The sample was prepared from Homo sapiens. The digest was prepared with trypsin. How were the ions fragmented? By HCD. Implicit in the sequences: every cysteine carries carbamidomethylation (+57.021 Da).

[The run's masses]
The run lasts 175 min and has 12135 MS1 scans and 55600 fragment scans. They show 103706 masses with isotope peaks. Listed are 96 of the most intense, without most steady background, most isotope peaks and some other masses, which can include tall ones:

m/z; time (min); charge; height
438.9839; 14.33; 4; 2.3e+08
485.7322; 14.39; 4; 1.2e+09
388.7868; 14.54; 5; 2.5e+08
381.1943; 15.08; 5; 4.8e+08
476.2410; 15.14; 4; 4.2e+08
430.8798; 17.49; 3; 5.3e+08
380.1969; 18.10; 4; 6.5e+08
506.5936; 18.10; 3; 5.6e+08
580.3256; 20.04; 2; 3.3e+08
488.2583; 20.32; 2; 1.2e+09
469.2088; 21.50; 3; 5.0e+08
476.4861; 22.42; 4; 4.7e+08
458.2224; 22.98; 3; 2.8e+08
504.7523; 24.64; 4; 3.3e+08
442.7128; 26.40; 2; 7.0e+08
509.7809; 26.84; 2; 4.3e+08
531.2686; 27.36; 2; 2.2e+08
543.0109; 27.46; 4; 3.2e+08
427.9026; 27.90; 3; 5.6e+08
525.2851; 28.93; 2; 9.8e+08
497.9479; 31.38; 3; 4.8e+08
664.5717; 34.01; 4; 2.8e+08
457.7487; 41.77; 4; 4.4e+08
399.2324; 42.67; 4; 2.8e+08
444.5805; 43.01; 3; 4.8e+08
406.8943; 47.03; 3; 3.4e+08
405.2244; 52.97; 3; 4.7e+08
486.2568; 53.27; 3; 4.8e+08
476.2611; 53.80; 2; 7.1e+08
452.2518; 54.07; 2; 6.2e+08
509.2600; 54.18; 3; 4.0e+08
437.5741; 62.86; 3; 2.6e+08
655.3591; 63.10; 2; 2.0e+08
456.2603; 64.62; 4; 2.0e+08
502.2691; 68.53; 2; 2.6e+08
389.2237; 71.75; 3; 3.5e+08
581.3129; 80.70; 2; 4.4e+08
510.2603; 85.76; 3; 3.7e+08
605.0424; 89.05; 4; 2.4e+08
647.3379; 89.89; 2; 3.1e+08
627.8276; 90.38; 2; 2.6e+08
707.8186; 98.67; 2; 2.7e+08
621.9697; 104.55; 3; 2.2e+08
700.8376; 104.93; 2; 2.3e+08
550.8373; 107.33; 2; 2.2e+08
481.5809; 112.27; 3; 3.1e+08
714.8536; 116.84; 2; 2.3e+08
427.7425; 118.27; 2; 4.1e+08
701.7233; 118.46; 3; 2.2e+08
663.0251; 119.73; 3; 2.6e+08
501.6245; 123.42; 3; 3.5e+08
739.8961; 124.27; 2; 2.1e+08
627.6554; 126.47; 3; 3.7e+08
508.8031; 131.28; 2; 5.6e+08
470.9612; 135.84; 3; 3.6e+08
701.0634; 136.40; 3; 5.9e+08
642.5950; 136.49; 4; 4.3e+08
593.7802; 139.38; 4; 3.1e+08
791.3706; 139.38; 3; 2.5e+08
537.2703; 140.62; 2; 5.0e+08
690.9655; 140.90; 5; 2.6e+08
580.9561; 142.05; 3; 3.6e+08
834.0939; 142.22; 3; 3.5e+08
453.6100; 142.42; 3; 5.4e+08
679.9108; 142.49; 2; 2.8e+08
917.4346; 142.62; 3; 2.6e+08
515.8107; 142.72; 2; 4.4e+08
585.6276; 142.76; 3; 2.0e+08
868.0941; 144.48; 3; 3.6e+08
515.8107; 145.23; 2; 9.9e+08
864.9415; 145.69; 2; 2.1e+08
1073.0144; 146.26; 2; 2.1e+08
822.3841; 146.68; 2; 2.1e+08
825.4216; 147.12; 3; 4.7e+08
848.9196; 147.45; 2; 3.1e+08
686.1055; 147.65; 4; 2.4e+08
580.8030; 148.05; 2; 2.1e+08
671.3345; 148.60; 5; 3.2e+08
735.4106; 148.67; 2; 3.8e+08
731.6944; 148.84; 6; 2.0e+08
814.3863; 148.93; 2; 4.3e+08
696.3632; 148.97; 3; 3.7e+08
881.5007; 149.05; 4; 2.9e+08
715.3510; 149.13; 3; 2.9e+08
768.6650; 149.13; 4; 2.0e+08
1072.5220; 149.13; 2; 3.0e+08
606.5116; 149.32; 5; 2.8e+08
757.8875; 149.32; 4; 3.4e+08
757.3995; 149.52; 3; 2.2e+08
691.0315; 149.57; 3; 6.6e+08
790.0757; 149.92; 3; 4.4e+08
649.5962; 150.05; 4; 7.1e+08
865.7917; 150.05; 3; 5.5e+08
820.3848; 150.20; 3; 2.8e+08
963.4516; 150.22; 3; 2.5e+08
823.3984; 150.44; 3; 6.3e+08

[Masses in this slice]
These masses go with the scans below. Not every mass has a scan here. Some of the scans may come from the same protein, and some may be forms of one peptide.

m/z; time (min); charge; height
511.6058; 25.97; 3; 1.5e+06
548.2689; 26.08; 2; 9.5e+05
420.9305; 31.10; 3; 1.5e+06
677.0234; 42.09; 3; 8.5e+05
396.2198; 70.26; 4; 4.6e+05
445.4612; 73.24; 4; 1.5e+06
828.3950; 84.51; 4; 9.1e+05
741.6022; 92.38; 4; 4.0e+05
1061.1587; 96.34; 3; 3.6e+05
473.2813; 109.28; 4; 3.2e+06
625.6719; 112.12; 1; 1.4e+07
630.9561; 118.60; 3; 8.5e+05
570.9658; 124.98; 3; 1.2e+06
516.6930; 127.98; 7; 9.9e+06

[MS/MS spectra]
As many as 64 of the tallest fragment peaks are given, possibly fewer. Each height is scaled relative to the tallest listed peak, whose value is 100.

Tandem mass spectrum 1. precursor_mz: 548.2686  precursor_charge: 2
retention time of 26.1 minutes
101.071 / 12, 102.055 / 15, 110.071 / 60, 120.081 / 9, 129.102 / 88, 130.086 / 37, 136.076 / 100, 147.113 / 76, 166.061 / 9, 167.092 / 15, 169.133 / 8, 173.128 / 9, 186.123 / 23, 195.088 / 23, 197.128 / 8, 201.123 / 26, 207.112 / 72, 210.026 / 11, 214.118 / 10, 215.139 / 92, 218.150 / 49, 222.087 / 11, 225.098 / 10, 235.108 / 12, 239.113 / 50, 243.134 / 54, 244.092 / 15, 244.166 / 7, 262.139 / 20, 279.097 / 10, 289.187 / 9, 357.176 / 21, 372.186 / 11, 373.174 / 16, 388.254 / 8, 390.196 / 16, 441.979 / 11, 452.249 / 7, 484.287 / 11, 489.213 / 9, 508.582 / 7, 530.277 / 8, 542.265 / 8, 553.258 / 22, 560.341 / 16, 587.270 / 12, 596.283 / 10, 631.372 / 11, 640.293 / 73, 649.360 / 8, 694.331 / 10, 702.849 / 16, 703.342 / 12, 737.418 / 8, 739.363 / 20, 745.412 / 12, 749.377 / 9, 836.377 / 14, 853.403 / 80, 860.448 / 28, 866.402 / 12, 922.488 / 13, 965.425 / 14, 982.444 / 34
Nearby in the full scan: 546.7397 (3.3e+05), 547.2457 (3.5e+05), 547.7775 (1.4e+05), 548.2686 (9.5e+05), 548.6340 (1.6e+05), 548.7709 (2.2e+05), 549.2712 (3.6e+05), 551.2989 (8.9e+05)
Fragment annotation: [(147.113, "y1"), (262.139, "y2"), (390.196, "y3"), (553.258, "y4"), (640.293, "y5"), (739.363, "y6"), (853.403, "y7"), (982.444, "y8"), (243.134, "b2"), (357.176, "b3"), (129.102, "y1-H2O"), (130.086, "y1-NH3"), (372.186, "y3-H2O"), (373.174, "y3-NH3"), (836.377, "y7-NH3"), (965.425, "y8-NH3"), (215.139, "a2"), (186.123, "int. NV-CO"), (214.118, "int. NV"), (244.092, "int. EN"), (101.071, "imm(Q)"), (102.055, "imm(E)"), (136.076, "imm(Y)")]
Proposed peptide: IENVSYQDK, 99%

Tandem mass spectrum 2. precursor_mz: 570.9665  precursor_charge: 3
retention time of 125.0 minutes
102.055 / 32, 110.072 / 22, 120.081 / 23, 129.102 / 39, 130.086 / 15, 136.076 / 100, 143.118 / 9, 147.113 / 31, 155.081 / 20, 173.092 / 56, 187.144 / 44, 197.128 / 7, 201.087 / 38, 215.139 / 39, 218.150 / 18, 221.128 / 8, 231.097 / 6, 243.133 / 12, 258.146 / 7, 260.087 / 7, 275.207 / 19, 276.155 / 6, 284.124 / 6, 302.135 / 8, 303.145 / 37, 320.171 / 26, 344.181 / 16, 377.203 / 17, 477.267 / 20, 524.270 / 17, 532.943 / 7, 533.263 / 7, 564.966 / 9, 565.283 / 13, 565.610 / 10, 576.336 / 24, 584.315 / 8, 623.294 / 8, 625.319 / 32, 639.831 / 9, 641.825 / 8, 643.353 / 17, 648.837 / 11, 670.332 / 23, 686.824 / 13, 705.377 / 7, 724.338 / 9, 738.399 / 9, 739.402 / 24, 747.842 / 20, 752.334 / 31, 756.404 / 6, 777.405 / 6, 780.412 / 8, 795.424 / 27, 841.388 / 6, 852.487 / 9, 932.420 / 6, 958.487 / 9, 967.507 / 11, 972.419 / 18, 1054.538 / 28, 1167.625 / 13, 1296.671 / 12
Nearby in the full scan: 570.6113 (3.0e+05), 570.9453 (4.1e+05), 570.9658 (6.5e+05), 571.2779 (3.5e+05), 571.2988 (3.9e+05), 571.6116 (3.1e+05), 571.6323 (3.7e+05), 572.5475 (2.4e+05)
Fragment annotation: [(147.113, "y1"), (275.207, "y2"), (477.267, "y4"), (576.336, "y5"), (739.402, "y6"), (852.487, "y7"), (967.507, "y8"), (1054.538, "y9"), (1167.625, "y10"), (584.315, "y10++"), (1296.671, "y11"), (648.837, "y11++"), (705.377, "y12++"), (201.087, "b2"), (302.135, "b3"), (129.102, "y1-H2O"), (130.086, "y1-NH3"), (639.831, "y11-H2O++"), (284.124, "b3-H2O"), (841.388, "b8-H2O"), (173.092, "a2"), (564.966, "parent-H2O+++"), (565.283, "parent-NH3+++"), (187.144, "int. TL-CO"), (197.128, "int. TL-H2O"), (215.139, "int. TL"), (231.097, "int. ET"), (243.133, "int. LE"), (344.181, "int. ETL"), (102.055, "imm(E)"), (136.076, "imm(Y)")]
Proposed peptide: AETLELSDLYVSDKK, 99%

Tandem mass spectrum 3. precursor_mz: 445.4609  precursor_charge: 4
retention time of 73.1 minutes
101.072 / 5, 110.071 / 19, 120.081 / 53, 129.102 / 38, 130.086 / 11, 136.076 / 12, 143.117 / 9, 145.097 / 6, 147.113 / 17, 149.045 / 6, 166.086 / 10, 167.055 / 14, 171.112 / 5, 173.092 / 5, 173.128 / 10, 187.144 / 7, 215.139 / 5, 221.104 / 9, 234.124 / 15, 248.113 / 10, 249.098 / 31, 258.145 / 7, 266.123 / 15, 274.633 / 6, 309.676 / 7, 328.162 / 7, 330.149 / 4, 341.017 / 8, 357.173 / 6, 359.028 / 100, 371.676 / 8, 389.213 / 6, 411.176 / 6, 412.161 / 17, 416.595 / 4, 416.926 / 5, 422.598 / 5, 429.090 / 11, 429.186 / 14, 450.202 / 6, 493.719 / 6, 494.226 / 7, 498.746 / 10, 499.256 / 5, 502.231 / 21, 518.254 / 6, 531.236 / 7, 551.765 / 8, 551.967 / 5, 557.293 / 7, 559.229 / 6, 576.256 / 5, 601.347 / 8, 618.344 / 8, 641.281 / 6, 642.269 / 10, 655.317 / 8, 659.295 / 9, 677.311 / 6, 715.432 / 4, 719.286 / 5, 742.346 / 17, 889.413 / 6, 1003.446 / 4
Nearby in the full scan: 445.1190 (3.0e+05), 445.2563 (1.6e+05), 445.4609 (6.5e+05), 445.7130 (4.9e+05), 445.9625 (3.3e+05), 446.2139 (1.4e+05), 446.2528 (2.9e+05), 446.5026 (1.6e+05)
Fragment annotation: [(147.113, "y1"), (389.213, "y3"), (518.254, "y4"), (655.317, "y5"), (328.162, "y5++"), (742.346, "y6"), (371.676, "y6++"), (889.413, "y7"), (1003.446, "y8"), (502.231, "y8++"), (551.765, "y9++"), (266.123, "b2"), (429.186, "b3"), (576.256, "b4"), (129.102, "y1-H2O"), (130.086, "y1-NH3"), (258.145, "y2-NH3"), (493.719, "y8-NH3++"), (248.113, "b2-H2O"), (249.098, "b2-NH3"), (411.176, "b3-H2O"), (412.161, "b3-NH3"), (559.229, "b4-NH3"), (659.295, "b5-H2O"), (330.149, "b5-H2O++"), (101.072, "a1"), (110.071, "imm(H)"), (120.081, "imm(F)"), (136.076, "imm(Y)")]
Proposed peptide: QHYFTVNFSHENQK, 99%

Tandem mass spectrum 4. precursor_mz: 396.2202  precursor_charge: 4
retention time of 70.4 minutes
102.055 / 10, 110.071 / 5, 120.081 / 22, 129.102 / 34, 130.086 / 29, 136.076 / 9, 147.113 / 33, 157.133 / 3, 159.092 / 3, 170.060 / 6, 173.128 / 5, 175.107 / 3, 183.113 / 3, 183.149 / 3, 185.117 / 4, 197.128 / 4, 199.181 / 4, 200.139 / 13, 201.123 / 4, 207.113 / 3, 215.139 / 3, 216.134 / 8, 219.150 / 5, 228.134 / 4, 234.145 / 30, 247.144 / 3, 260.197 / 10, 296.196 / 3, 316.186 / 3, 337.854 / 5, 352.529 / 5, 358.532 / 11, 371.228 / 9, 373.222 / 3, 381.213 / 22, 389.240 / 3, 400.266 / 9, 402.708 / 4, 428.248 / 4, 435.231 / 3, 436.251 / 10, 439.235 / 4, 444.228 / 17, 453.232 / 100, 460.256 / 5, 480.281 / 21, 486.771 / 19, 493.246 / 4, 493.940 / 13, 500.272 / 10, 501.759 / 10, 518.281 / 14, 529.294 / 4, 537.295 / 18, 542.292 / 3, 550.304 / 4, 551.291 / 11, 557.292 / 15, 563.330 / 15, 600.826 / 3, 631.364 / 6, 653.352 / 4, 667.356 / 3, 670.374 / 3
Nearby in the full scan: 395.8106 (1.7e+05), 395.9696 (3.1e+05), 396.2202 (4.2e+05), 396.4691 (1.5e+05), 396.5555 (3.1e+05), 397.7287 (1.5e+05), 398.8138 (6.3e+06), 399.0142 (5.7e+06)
Fragment annotation: [(147.113, "y1"), (234.145, "y2"), (381.213, "y3"), (480.281, "y4"), (316.186, "y8+++"), (460.256, "y11+++"), (493.940, "y12+++"), (453.232, "b7++"), (501.759, "b8++"), (551.291, "b9++"), (600.826, "b10++"), (129.102, "y1-H2O"), (130.086, "y1-NH3"), (216.134, "y2-H2O"), (444.228, "b7-H2O++"), (493.246, "b8-NH3++"), (542.292, "b9-H2O++"), (175.107, "a2"), (197.128, "int. PV"), (219.150, "int. VF-CO"), (247.144, "int. VF"), (296.196, "int. PVV"), (102.055, "imm(E)"), (120.081, "imm(F)")]
Proposed peptide: TTERFRNPVVFSK at M+1, 99%

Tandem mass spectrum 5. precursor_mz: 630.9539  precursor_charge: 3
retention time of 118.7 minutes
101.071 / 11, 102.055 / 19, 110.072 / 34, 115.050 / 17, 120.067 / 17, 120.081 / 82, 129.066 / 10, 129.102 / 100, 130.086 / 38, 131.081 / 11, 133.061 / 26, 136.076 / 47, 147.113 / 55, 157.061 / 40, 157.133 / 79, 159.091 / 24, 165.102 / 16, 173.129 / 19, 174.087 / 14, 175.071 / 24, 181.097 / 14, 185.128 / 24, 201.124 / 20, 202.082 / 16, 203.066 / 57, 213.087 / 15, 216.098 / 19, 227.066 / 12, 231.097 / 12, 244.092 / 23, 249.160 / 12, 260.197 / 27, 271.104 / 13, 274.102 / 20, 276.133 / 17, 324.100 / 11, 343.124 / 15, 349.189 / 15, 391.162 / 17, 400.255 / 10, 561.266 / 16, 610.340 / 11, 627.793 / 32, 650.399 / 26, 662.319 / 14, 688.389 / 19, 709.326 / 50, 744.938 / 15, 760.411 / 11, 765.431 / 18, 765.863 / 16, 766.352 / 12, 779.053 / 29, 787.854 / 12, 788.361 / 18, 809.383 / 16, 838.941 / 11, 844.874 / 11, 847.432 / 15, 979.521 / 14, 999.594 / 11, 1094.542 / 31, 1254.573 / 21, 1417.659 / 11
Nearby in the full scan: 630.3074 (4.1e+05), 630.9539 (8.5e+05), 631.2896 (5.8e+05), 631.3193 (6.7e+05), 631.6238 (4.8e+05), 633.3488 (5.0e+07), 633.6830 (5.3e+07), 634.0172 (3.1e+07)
Fragment annotation: [(147.113, "y1"), (650.399, "y5"), (765.431, "y6"), (979.521, "y8"), (1094.542, "y9"), (1254.573, "y10"), (627.793, "y10++"), (709.326, "y11++"), (765.863, "y12++"), (809.383, "y13++"), (203.066, "b2"), (274.102, "b3"), (129.102, "y1-H2O"), (130.086, "y1-NH3"), (343.124, "b4-H2O"), (175.071, "a2"), (120.081, "imm(F)"), (136.076, "imm(Y)")]
Proposed peptide: SDASLYCDDVDIRFSK, 99%

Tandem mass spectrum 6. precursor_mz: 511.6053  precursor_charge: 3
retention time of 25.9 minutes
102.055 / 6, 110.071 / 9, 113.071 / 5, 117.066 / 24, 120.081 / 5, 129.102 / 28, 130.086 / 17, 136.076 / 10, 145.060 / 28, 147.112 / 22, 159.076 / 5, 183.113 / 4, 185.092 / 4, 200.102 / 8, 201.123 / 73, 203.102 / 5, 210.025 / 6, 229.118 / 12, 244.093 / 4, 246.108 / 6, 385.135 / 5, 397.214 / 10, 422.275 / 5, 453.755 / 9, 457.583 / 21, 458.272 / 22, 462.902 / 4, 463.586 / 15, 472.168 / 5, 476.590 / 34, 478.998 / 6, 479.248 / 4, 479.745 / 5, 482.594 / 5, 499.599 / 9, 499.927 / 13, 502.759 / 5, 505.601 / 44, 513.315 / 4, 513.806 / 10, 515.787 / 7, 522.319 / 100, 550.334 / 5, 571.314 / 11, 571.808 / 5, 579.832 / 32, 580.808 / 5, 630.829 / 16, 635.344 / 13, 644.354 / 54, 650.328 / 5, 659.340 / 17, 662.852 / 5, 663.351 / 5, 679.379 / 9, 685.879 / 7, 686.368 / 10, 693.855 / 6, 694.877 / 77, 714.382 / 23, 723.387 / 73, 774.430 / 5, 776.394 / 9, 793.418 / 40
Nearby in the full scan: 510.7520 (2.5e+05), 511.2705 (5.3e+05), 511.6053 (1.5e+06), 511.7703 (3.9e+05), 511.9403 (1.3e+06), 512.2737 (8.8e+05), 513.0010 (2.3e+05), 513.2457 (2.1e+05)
Fragment annotation: [(147.112, "y1"), (522.319, "y8++"), (579.832, "y9++"), (644.354, "y10++"), (694.877, "y11++"), (463.586, "y11+++"), (723.387, "y12++"), (482.594, "y12+++"), (145.060, "b2"), (246.108, "b3"), (693.855, "b12++"), (129.102, "y1-H2O"), (130.086, "y1-NH3"), (513.315, "y8-H2O++"), (513.806, "y8-NH3++"), (571.314, "y9-NH3++"), (635.344, "y10-H2O++"), (685.879, "y11-H2O++"), (686.368, "y11-NH3++"), (714.382, "y12-H2O++"), (472.168, "b5-H2O"), (117.066, "a2"), (505.601, "parent-H2O+++"), (159.076, "int. GT"), (201.123, "int. DL-CO"), (229.118, "int. DL"), (102.055, "imm(E)")]
Proposed peptide: SGTEDLRTERLQK, 99%

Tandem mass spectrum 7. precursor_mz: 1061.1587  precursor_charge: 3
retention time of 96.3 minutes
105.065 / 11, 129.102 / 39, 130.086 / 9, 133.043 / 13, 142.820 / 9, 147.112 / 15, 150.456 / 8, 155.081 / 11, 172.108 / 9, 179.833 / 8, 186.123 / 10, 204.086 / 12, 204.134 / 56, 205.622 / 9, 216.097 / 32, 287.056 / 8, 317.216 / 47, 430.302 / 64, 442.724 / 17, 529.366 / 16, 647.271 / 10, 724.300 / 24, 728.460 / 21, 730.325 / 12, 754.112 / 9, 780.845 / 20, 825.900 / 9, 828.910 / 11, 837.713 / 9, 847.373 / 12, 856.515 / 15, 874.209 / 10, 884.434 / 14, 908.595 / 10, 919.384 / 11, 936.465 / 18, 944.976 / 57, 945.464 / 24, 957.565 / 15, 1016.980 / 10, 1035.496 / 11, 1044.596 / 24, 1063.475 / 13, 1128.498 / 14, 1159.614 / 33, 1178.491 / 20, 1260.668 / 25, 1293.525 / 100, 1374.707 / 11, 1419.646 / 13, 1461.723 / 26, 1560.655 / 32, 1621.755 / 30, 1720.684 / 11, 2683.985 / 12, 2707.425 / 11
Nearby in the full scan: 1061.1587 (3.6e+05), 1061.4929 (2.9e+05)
Fragment annotation: [(147.112, "y1"), (204.134, "y2"), (317.216, "y3"), (430.302, "y4"), (529.366, "y5"), (728.460, "y7"), (856.515, "y8"), (957.565, "y9"), (1044.596, "y10"), (1159.614, "y11"), (1260.668, "y12"), (1374.707, "y13"), (1461.723, "y14"), (1621.755, "y15"), (944.976, "y18++"), (1419.646, "y28++"), (216.097, "b2"), (1063.475, "b11"), (1178.491, "b12"), (1293.525, "b13"), (647.271, "b13++"), (724.300, "b15++"), (1560.655, "b16"), (780.845, "b16++"), (1720.684, "b17"), (129.102, "y1-H2O"), (130.086, "y1-NH3"), (186.123, "y2-H2O"), (936.465, "y18-NH3++"), (155.081, "int. PG"), (133.043, "imm(C(cam))")]
Proposed peptide: SQQSSGRTSGSDDPGICSNTDSTQAQVLLGK, 99%

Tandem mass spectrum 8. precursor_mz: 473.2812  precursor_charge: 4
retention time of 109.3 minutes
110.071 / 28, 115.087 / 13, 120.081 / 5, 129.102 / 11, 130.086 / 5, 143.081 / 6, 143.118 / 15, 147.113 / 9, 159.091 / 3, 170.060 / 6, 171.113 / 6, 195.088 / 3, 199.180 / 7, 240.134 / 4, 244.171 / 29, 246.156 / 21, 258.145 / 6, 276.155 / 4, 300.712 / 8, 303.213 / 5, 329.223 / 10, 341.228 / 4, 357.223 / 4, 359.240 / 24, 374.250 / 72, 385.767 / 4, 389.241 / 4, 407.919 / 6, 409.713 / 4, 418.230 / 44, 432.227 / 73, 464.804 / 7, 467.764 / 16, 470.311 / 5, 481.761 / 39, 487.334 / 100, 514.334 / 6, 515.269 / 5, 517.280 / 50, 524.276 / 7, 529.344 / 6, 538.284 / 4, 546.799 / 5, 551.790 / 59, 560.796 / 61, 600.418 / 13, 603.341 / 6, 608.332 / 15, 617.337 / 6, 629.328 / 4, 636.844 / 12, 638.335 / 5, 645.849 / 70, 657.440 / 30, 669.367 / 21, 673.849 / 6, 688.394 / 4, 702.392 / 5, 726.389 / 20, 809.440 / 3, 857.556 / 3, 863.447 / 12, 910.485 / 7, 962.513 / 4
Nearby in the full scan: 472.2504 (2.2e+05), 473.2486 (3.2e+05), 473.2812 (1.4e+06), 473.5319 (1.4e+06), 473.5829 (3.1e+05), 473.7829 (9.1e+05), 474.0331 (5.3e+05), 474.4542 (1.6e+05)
Fragment annotation: [(147.113, "y1"), (303.213, "y2"), (374.250, "y3"), (487.334, "y4"), (244.171, "y4++"), (600.418, "y5"), (300.712, "y5++"), (657.440, "y6"), (329.223, "y6++"), (385.767, "y7++"), (857.556, "y8"), (464.804, "y9++"), (514.334, "y10++"), (407.919, "y12+++"), (171.113, "b2"), (669.367, "b6"), (726.389, "b7"), (863.447, "b8"), (432.227, "b8++"), (962.513, "b9"), (481.761, "b9++"), (517.280, "b10++"), (560.796, "b11++"), (617.337, "b12++"), (645.849, "b13++"), (702.392, "b14++"), (129.102, "y1-H2O"), (130.086, "y1-NH3"), (357.223, "y3-NH3"), (470.311, "y4-NH3"), (551.790, "b11-H2O++"), (608.332, "b12-H2O++"), (636.844, "b13-H2O++"), (143.118, "a2"), (195.088, "int. GH"), (240.134, "int. VAS-H2O"), (258.145, "int. VAS"), (341.228, "int. LAR"), (110.071, "imm(H)")]
Proposed peptide: GIRLNDGHVASLGLLARK, 99%

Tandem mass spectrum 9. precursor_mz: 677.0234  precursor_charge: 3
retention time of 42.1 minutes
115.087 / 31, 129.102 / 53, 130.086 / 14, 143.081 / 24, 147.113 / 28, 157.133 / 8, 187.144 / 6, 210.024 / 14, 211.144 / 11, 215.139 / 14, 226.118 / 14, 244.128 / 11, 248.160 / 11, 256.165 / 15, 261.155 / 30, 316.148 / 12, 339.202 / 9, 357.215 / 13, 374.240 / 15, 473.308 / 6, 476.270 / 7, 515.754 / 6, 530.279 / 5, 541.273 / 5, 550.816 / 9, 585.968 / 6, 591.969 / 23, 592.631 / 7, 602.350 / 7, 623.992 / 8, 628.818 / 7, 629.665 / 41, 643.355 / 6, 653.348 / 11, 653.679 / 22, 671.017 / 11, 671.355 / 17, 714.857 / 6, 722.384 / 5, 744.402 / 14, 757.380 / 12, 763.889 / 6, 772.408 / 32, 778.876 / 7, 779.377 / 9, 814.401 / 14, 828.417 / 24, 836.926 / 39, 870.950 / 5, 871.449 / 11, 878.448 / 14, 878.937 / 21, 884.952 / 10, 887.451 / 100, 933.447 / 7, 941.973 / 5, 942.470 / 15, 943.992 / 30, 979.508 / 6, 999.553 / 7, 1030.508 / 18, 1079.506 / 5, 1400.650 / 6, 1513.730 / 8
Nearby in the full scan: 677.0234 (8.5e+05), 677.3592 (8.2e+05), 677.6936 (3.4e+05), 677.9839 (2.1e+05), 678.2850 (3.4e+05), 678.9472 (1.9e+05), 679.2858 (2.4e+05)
Fragment annotation: [(147.113, "y1"), (261.155, "y2"), (374.240, "y3"), (473.308, "y4"), (602.350, "y5"), (933.447, "y8"), (1030.508, "y9"), (515.754, "y9++"), (772.408, "y13++"), (836.926, "y14++"), (887.451, "y15++"), (591.969, "y15+++"), (943.992, "y16++"), (629.665, "y16+++"), (979.508, "y17++"), (653.348, "y17+++"), (143.081, "b2"), (256.165, "b3"), (357.215, "b4"), (871.449, "b8"), (999.553, "b9"), (778.876, "b14++"), (828.417, "b15++"), (884.952, "b16++"), (941.973, "b17++"), (129.102, "y1-H2O"), (130.086, "y1-NH3"), (244.128, "y2-NH3"), (763.889, "y13-NH3++"), (878.448, "y15-H2O++"), (878.937, "y15-NH3++"), (339.202, "b4-H2O"), (115.087, "a2"), (671.017, "parent-H2O+++"), (671.355, "parent-NH3+++"), (187.144, "int. IT-CO"), (215.139, "int. IT"), (653.679, "y17+++ 13C"), (779.377, "b14++ 13C")]
Proposed peptide: AAITETQRKPSEDEVLNK, 99%

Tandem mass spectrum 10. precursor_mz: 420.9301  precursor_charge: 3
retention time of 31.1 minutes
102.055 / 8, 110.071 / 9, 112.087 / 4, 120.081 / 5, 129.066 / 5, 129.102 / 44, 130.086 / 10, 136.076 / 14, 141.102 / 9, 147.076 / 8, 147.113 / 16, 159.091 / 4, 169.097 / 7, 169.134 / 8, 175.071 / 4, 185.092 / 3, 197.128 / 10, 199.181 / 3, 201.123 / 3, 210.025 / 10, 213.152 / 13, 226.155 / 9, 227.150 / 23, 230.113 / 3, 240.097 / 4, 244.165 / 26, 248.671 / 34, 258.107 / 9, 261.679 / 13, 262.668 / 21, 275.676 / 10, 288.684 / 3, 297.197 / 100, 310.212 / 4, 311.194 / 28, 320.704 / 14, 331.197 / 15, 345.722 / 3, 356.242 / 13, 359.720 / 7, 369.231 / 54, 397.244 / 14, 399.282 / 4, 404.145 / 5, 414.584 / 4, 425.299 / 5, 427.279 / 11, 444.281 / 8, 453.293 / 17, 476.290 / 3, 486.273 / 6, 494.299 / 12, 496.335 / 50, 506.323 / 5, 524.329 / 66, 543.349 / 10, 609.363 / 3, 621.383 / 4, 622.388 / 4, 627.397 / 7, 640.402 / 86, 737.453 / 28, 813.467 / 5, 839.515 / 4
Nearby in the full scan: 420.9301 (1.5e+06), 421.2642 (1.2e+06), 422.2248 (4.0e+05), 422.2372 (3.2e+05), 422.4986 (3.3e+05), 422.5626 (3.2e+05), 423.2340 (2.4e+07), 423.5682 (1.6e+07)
Fragment annotation: [(147.113, "y1"), (244.165, "y2"), (331.197, "y3"), (444.281, "y4"), (543.349, "y5"), (640.402, "y6"), (320.704, "y6++"), (737.453, "y7"), (369.231, "y7++"), (356.242, "b3"), (453.293, "b4"), (227.150, "b4++"), (524.329, "b5"), (262.668, "b5++"), (621.383, "b6"), (311.194, "b6++"), (359.720, "b7++"), (129.102, "y1-H2O"), (130.086, "y1-NH3"), (226.155, "y2-H2O"), (622.388, "y6-H2O"), (506.323, "b5-H2O"), (425.299, "a4"), (496.335, "a5"), (141.102, "int. AP-CO"), (169.097, "int. AP"), (169.134, "int. PV-CO"), (185.092, "int. SP"), (197.128, "int. PV"), (201.123, "int. LS"), (310.212, "int. PVL"), (397.244, "int. PVLS"), (494.299, "int. PPVLS"), (112.087, "imm(R-NH3)")]
Proposed peptide: RKAPAPPVLSPK, 99%

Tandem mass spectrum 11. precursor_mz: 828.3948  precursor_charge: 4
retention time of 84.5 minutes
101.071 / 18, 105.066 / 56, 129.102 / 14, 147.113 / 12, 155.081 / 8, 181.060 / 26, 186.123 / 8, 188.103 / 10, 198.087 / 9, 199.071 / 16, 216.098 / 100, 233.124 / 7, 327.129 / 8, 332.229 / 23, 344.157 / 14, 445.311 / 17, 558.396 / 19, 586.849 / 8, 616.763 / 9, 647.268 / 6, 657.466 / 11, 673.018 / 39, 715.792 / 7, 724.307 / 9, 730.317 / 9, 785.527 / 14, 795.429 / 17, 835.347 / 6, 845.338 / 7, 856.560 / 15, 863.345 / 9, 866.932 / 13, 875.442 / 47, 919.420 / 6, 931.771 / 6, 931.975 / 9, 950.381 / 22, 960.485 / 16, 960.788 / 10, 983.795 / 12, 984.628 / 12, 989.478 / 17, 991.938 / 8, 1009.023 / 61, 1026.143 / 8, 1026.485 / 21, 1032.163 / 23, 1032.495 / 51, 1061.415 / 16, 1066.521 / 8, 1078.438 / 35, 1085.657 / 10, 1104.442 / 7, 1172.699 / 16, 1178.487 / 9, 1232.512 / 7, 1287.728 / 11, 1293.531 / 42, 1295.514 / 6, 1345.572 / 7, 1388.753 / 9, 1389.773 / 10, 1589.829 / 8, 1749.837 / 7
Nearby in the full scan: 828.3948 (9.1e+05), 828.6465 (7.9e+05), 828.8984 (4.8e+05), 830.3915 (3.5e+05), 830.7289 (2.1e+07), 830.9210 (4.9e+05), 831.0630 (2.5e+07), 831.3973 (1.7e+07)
Fragment annotation: [(147.113, "y1"), (332.229, "y3"), (445.311, "y4"), (558.396, "y5"), (657.466, "y6"), (785.527, "y7"), (856.560, "y8"), (984.628, "y9"), (1085.657, "y10"), (1172.699, "y11"), (586.849, "y11++"), (1287.728, "y12"), (1589.829, "y15"), (795.429, "y15++"), (875.442, "y16++"), (931.975, "y17++"), (960.485, "y18++"), (1009.023, "y19++"), (673.018, "y19+++"), (1066.521, "y20++"), (989.478, "y29+++"), (1032.163, "y30+++"), (216.098, "b2"), (344.157, "b3"), (919.420, "b9"), (1178.487, "b12"), (1293.531, "b13"), (647.268, "b13++"), (724.307, "b15++"), (129.102, "y1-H2O"), (866.932, "y16-NH3++"), (198.087, "b2-H2O"), (199.071, "b2-NH3"), (327.129, "b3-NH3"), (715.792, "b15-NH3++"), (1104.442, "b22-NH3++"), (188.103, "a2"), (155.081, "int. PG"), (186.123, "int. GK"), (101.071, "imm(Q)"), (1032.495, "y30+++ 13C")]
Proposed peptide: SQQSSGRTSGSDDPGICSNTDSTQAQVLLGKK at M+1, 99%

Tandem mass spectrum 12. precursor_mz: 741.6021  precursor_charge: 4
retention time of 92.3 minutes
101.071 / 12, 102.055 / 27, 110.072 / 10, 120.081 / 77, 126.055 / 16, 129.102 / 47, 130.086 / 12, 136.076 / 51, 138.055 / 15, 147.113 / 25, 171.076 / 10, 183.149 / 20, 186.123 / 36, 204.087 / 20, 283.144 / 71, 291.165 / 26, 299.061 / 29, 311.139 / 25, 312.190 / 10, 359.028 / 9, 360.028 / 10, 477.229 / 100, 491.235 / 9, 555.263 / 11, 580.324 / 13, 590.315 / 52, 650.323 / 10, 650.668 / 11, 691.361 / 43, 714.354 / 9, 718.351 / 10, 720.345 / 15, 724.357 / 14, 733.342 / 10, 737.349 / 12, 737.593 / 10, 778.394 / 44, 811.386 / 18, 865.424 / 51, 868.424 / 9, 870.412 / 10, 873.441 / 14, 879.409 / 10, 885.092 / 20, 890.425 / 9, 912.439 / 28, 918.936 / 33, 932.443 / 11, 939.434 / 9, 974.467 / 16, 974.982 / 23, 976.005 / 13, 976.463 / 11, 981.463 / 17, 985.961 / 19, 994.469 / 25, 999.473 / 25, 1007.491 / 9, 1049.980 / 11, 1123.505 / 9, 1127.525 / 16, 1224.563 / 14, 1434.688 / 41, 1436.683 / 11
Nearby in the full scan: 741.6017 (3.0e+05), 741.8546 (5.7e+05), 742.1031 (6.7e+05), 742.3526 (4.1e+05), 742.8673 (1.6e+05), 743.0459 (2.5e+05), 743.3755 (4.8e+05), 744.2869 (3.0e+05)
Fragment annotation: [(147.113, "y1"), (291.165, "y3"), (477.229, "y5"), (590.315, "y6"), (691.361, "y7"), (778.394, "y8"), (865.424, "y9"), (994.469, "y10"), (1123.505, "y11"), (1224.563, "y12"), (1434.688, "y14"), (890.425, "y17++"), (918.936, "y18++"), (885.092, "y25+++"), (939.434, "y26+++"), (311.139, "b2"), (580.324, "b4"), (811.386, "b6"), (912.439, "b7"), (999.473, "b8"), (1127.525, "b9"), (870.412, "b15++"), (1049.980, "b18++"), (129.102, "y1-H2O"), (130.086, "y1-NH3"), (976.463, "y10-H2O"), (981.463, "b8-H2O"), (491.235, "b8-H2O++"), (555.263, "b9-H2O++"), (283.144, "a2"), (737.349, "parent-NH3++++"), (186.123, "int. GK"), (312.190, "int. PIT"), (101.071, "imm(Q)"), (102.055, "imm(E)"), (120.081, "imm(F)"), (136.076, "imm(Y)"), (737.593, "parent-NH3++++ 13C")]
Proposed peptide: FYLRACTSQGCGKPITEESSTLGEGSK, 99%

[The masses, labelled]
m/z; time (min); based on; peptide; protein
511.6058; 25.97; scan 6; SGTEDLRTERLQK; EHBP1
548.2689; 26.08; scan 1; IENVSYQDK; CHL1
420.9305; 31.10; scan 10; RKAPAPPVLSPK; EHBP1
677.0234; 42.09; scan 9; AAITETQRKPSEDEVLNK; EHBP1
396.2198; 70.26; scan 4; TTERFRNPVVFSK at M+1; EHBP1
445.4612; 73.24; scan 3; QHYFTVNFSHENQK; RASGRF1
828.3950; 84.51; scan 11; SQQSSGRTSGSDDPGICSNTDSTQAQVLLGKK at M+1; EHBP1
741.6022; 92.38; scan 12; FYLRACTSQGCGKPITEESSTLGEGSK; CHL1
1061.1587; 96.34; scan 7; SQQSSGRTSGSDDPGICSNTDSTQAQVLLGK; EHBP1
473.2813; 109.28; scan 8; GIRLNDGHVASLGLLARK; RASGRF1
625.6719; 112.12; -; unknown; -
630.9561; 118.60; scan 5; SDASLYCDDVDIRFSK; RASGRF1
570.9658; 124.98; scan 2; AETLELSDLYVSDKK; EHBP1
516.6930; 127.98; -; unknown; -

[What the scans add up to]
- Scans 1 and 12: 2 peptides of Neural cell adhesion molecule L1-like protein (CHL1, O00533). These scans cover residues 297-305 and 991-1017 of its 1208 residues.
- Scans 2, 4, 6, 7, 9, 10 and 11: 7 peptides of EH domain-binding protein 1 (EHBP1, Q8NDI1). These scans cover residues 399-410, 656-687, 692-706, 983-1008 and 1048-1065 of its 1231 residues.
- Scans 3, 5 and 8: 3 peptides of Ras-specific guanine nucleotide-releasing factor 1 (RASGRF1, Q13972). These scans cover residues 4-21, 92-105 and 623-638 of its 1273 residues.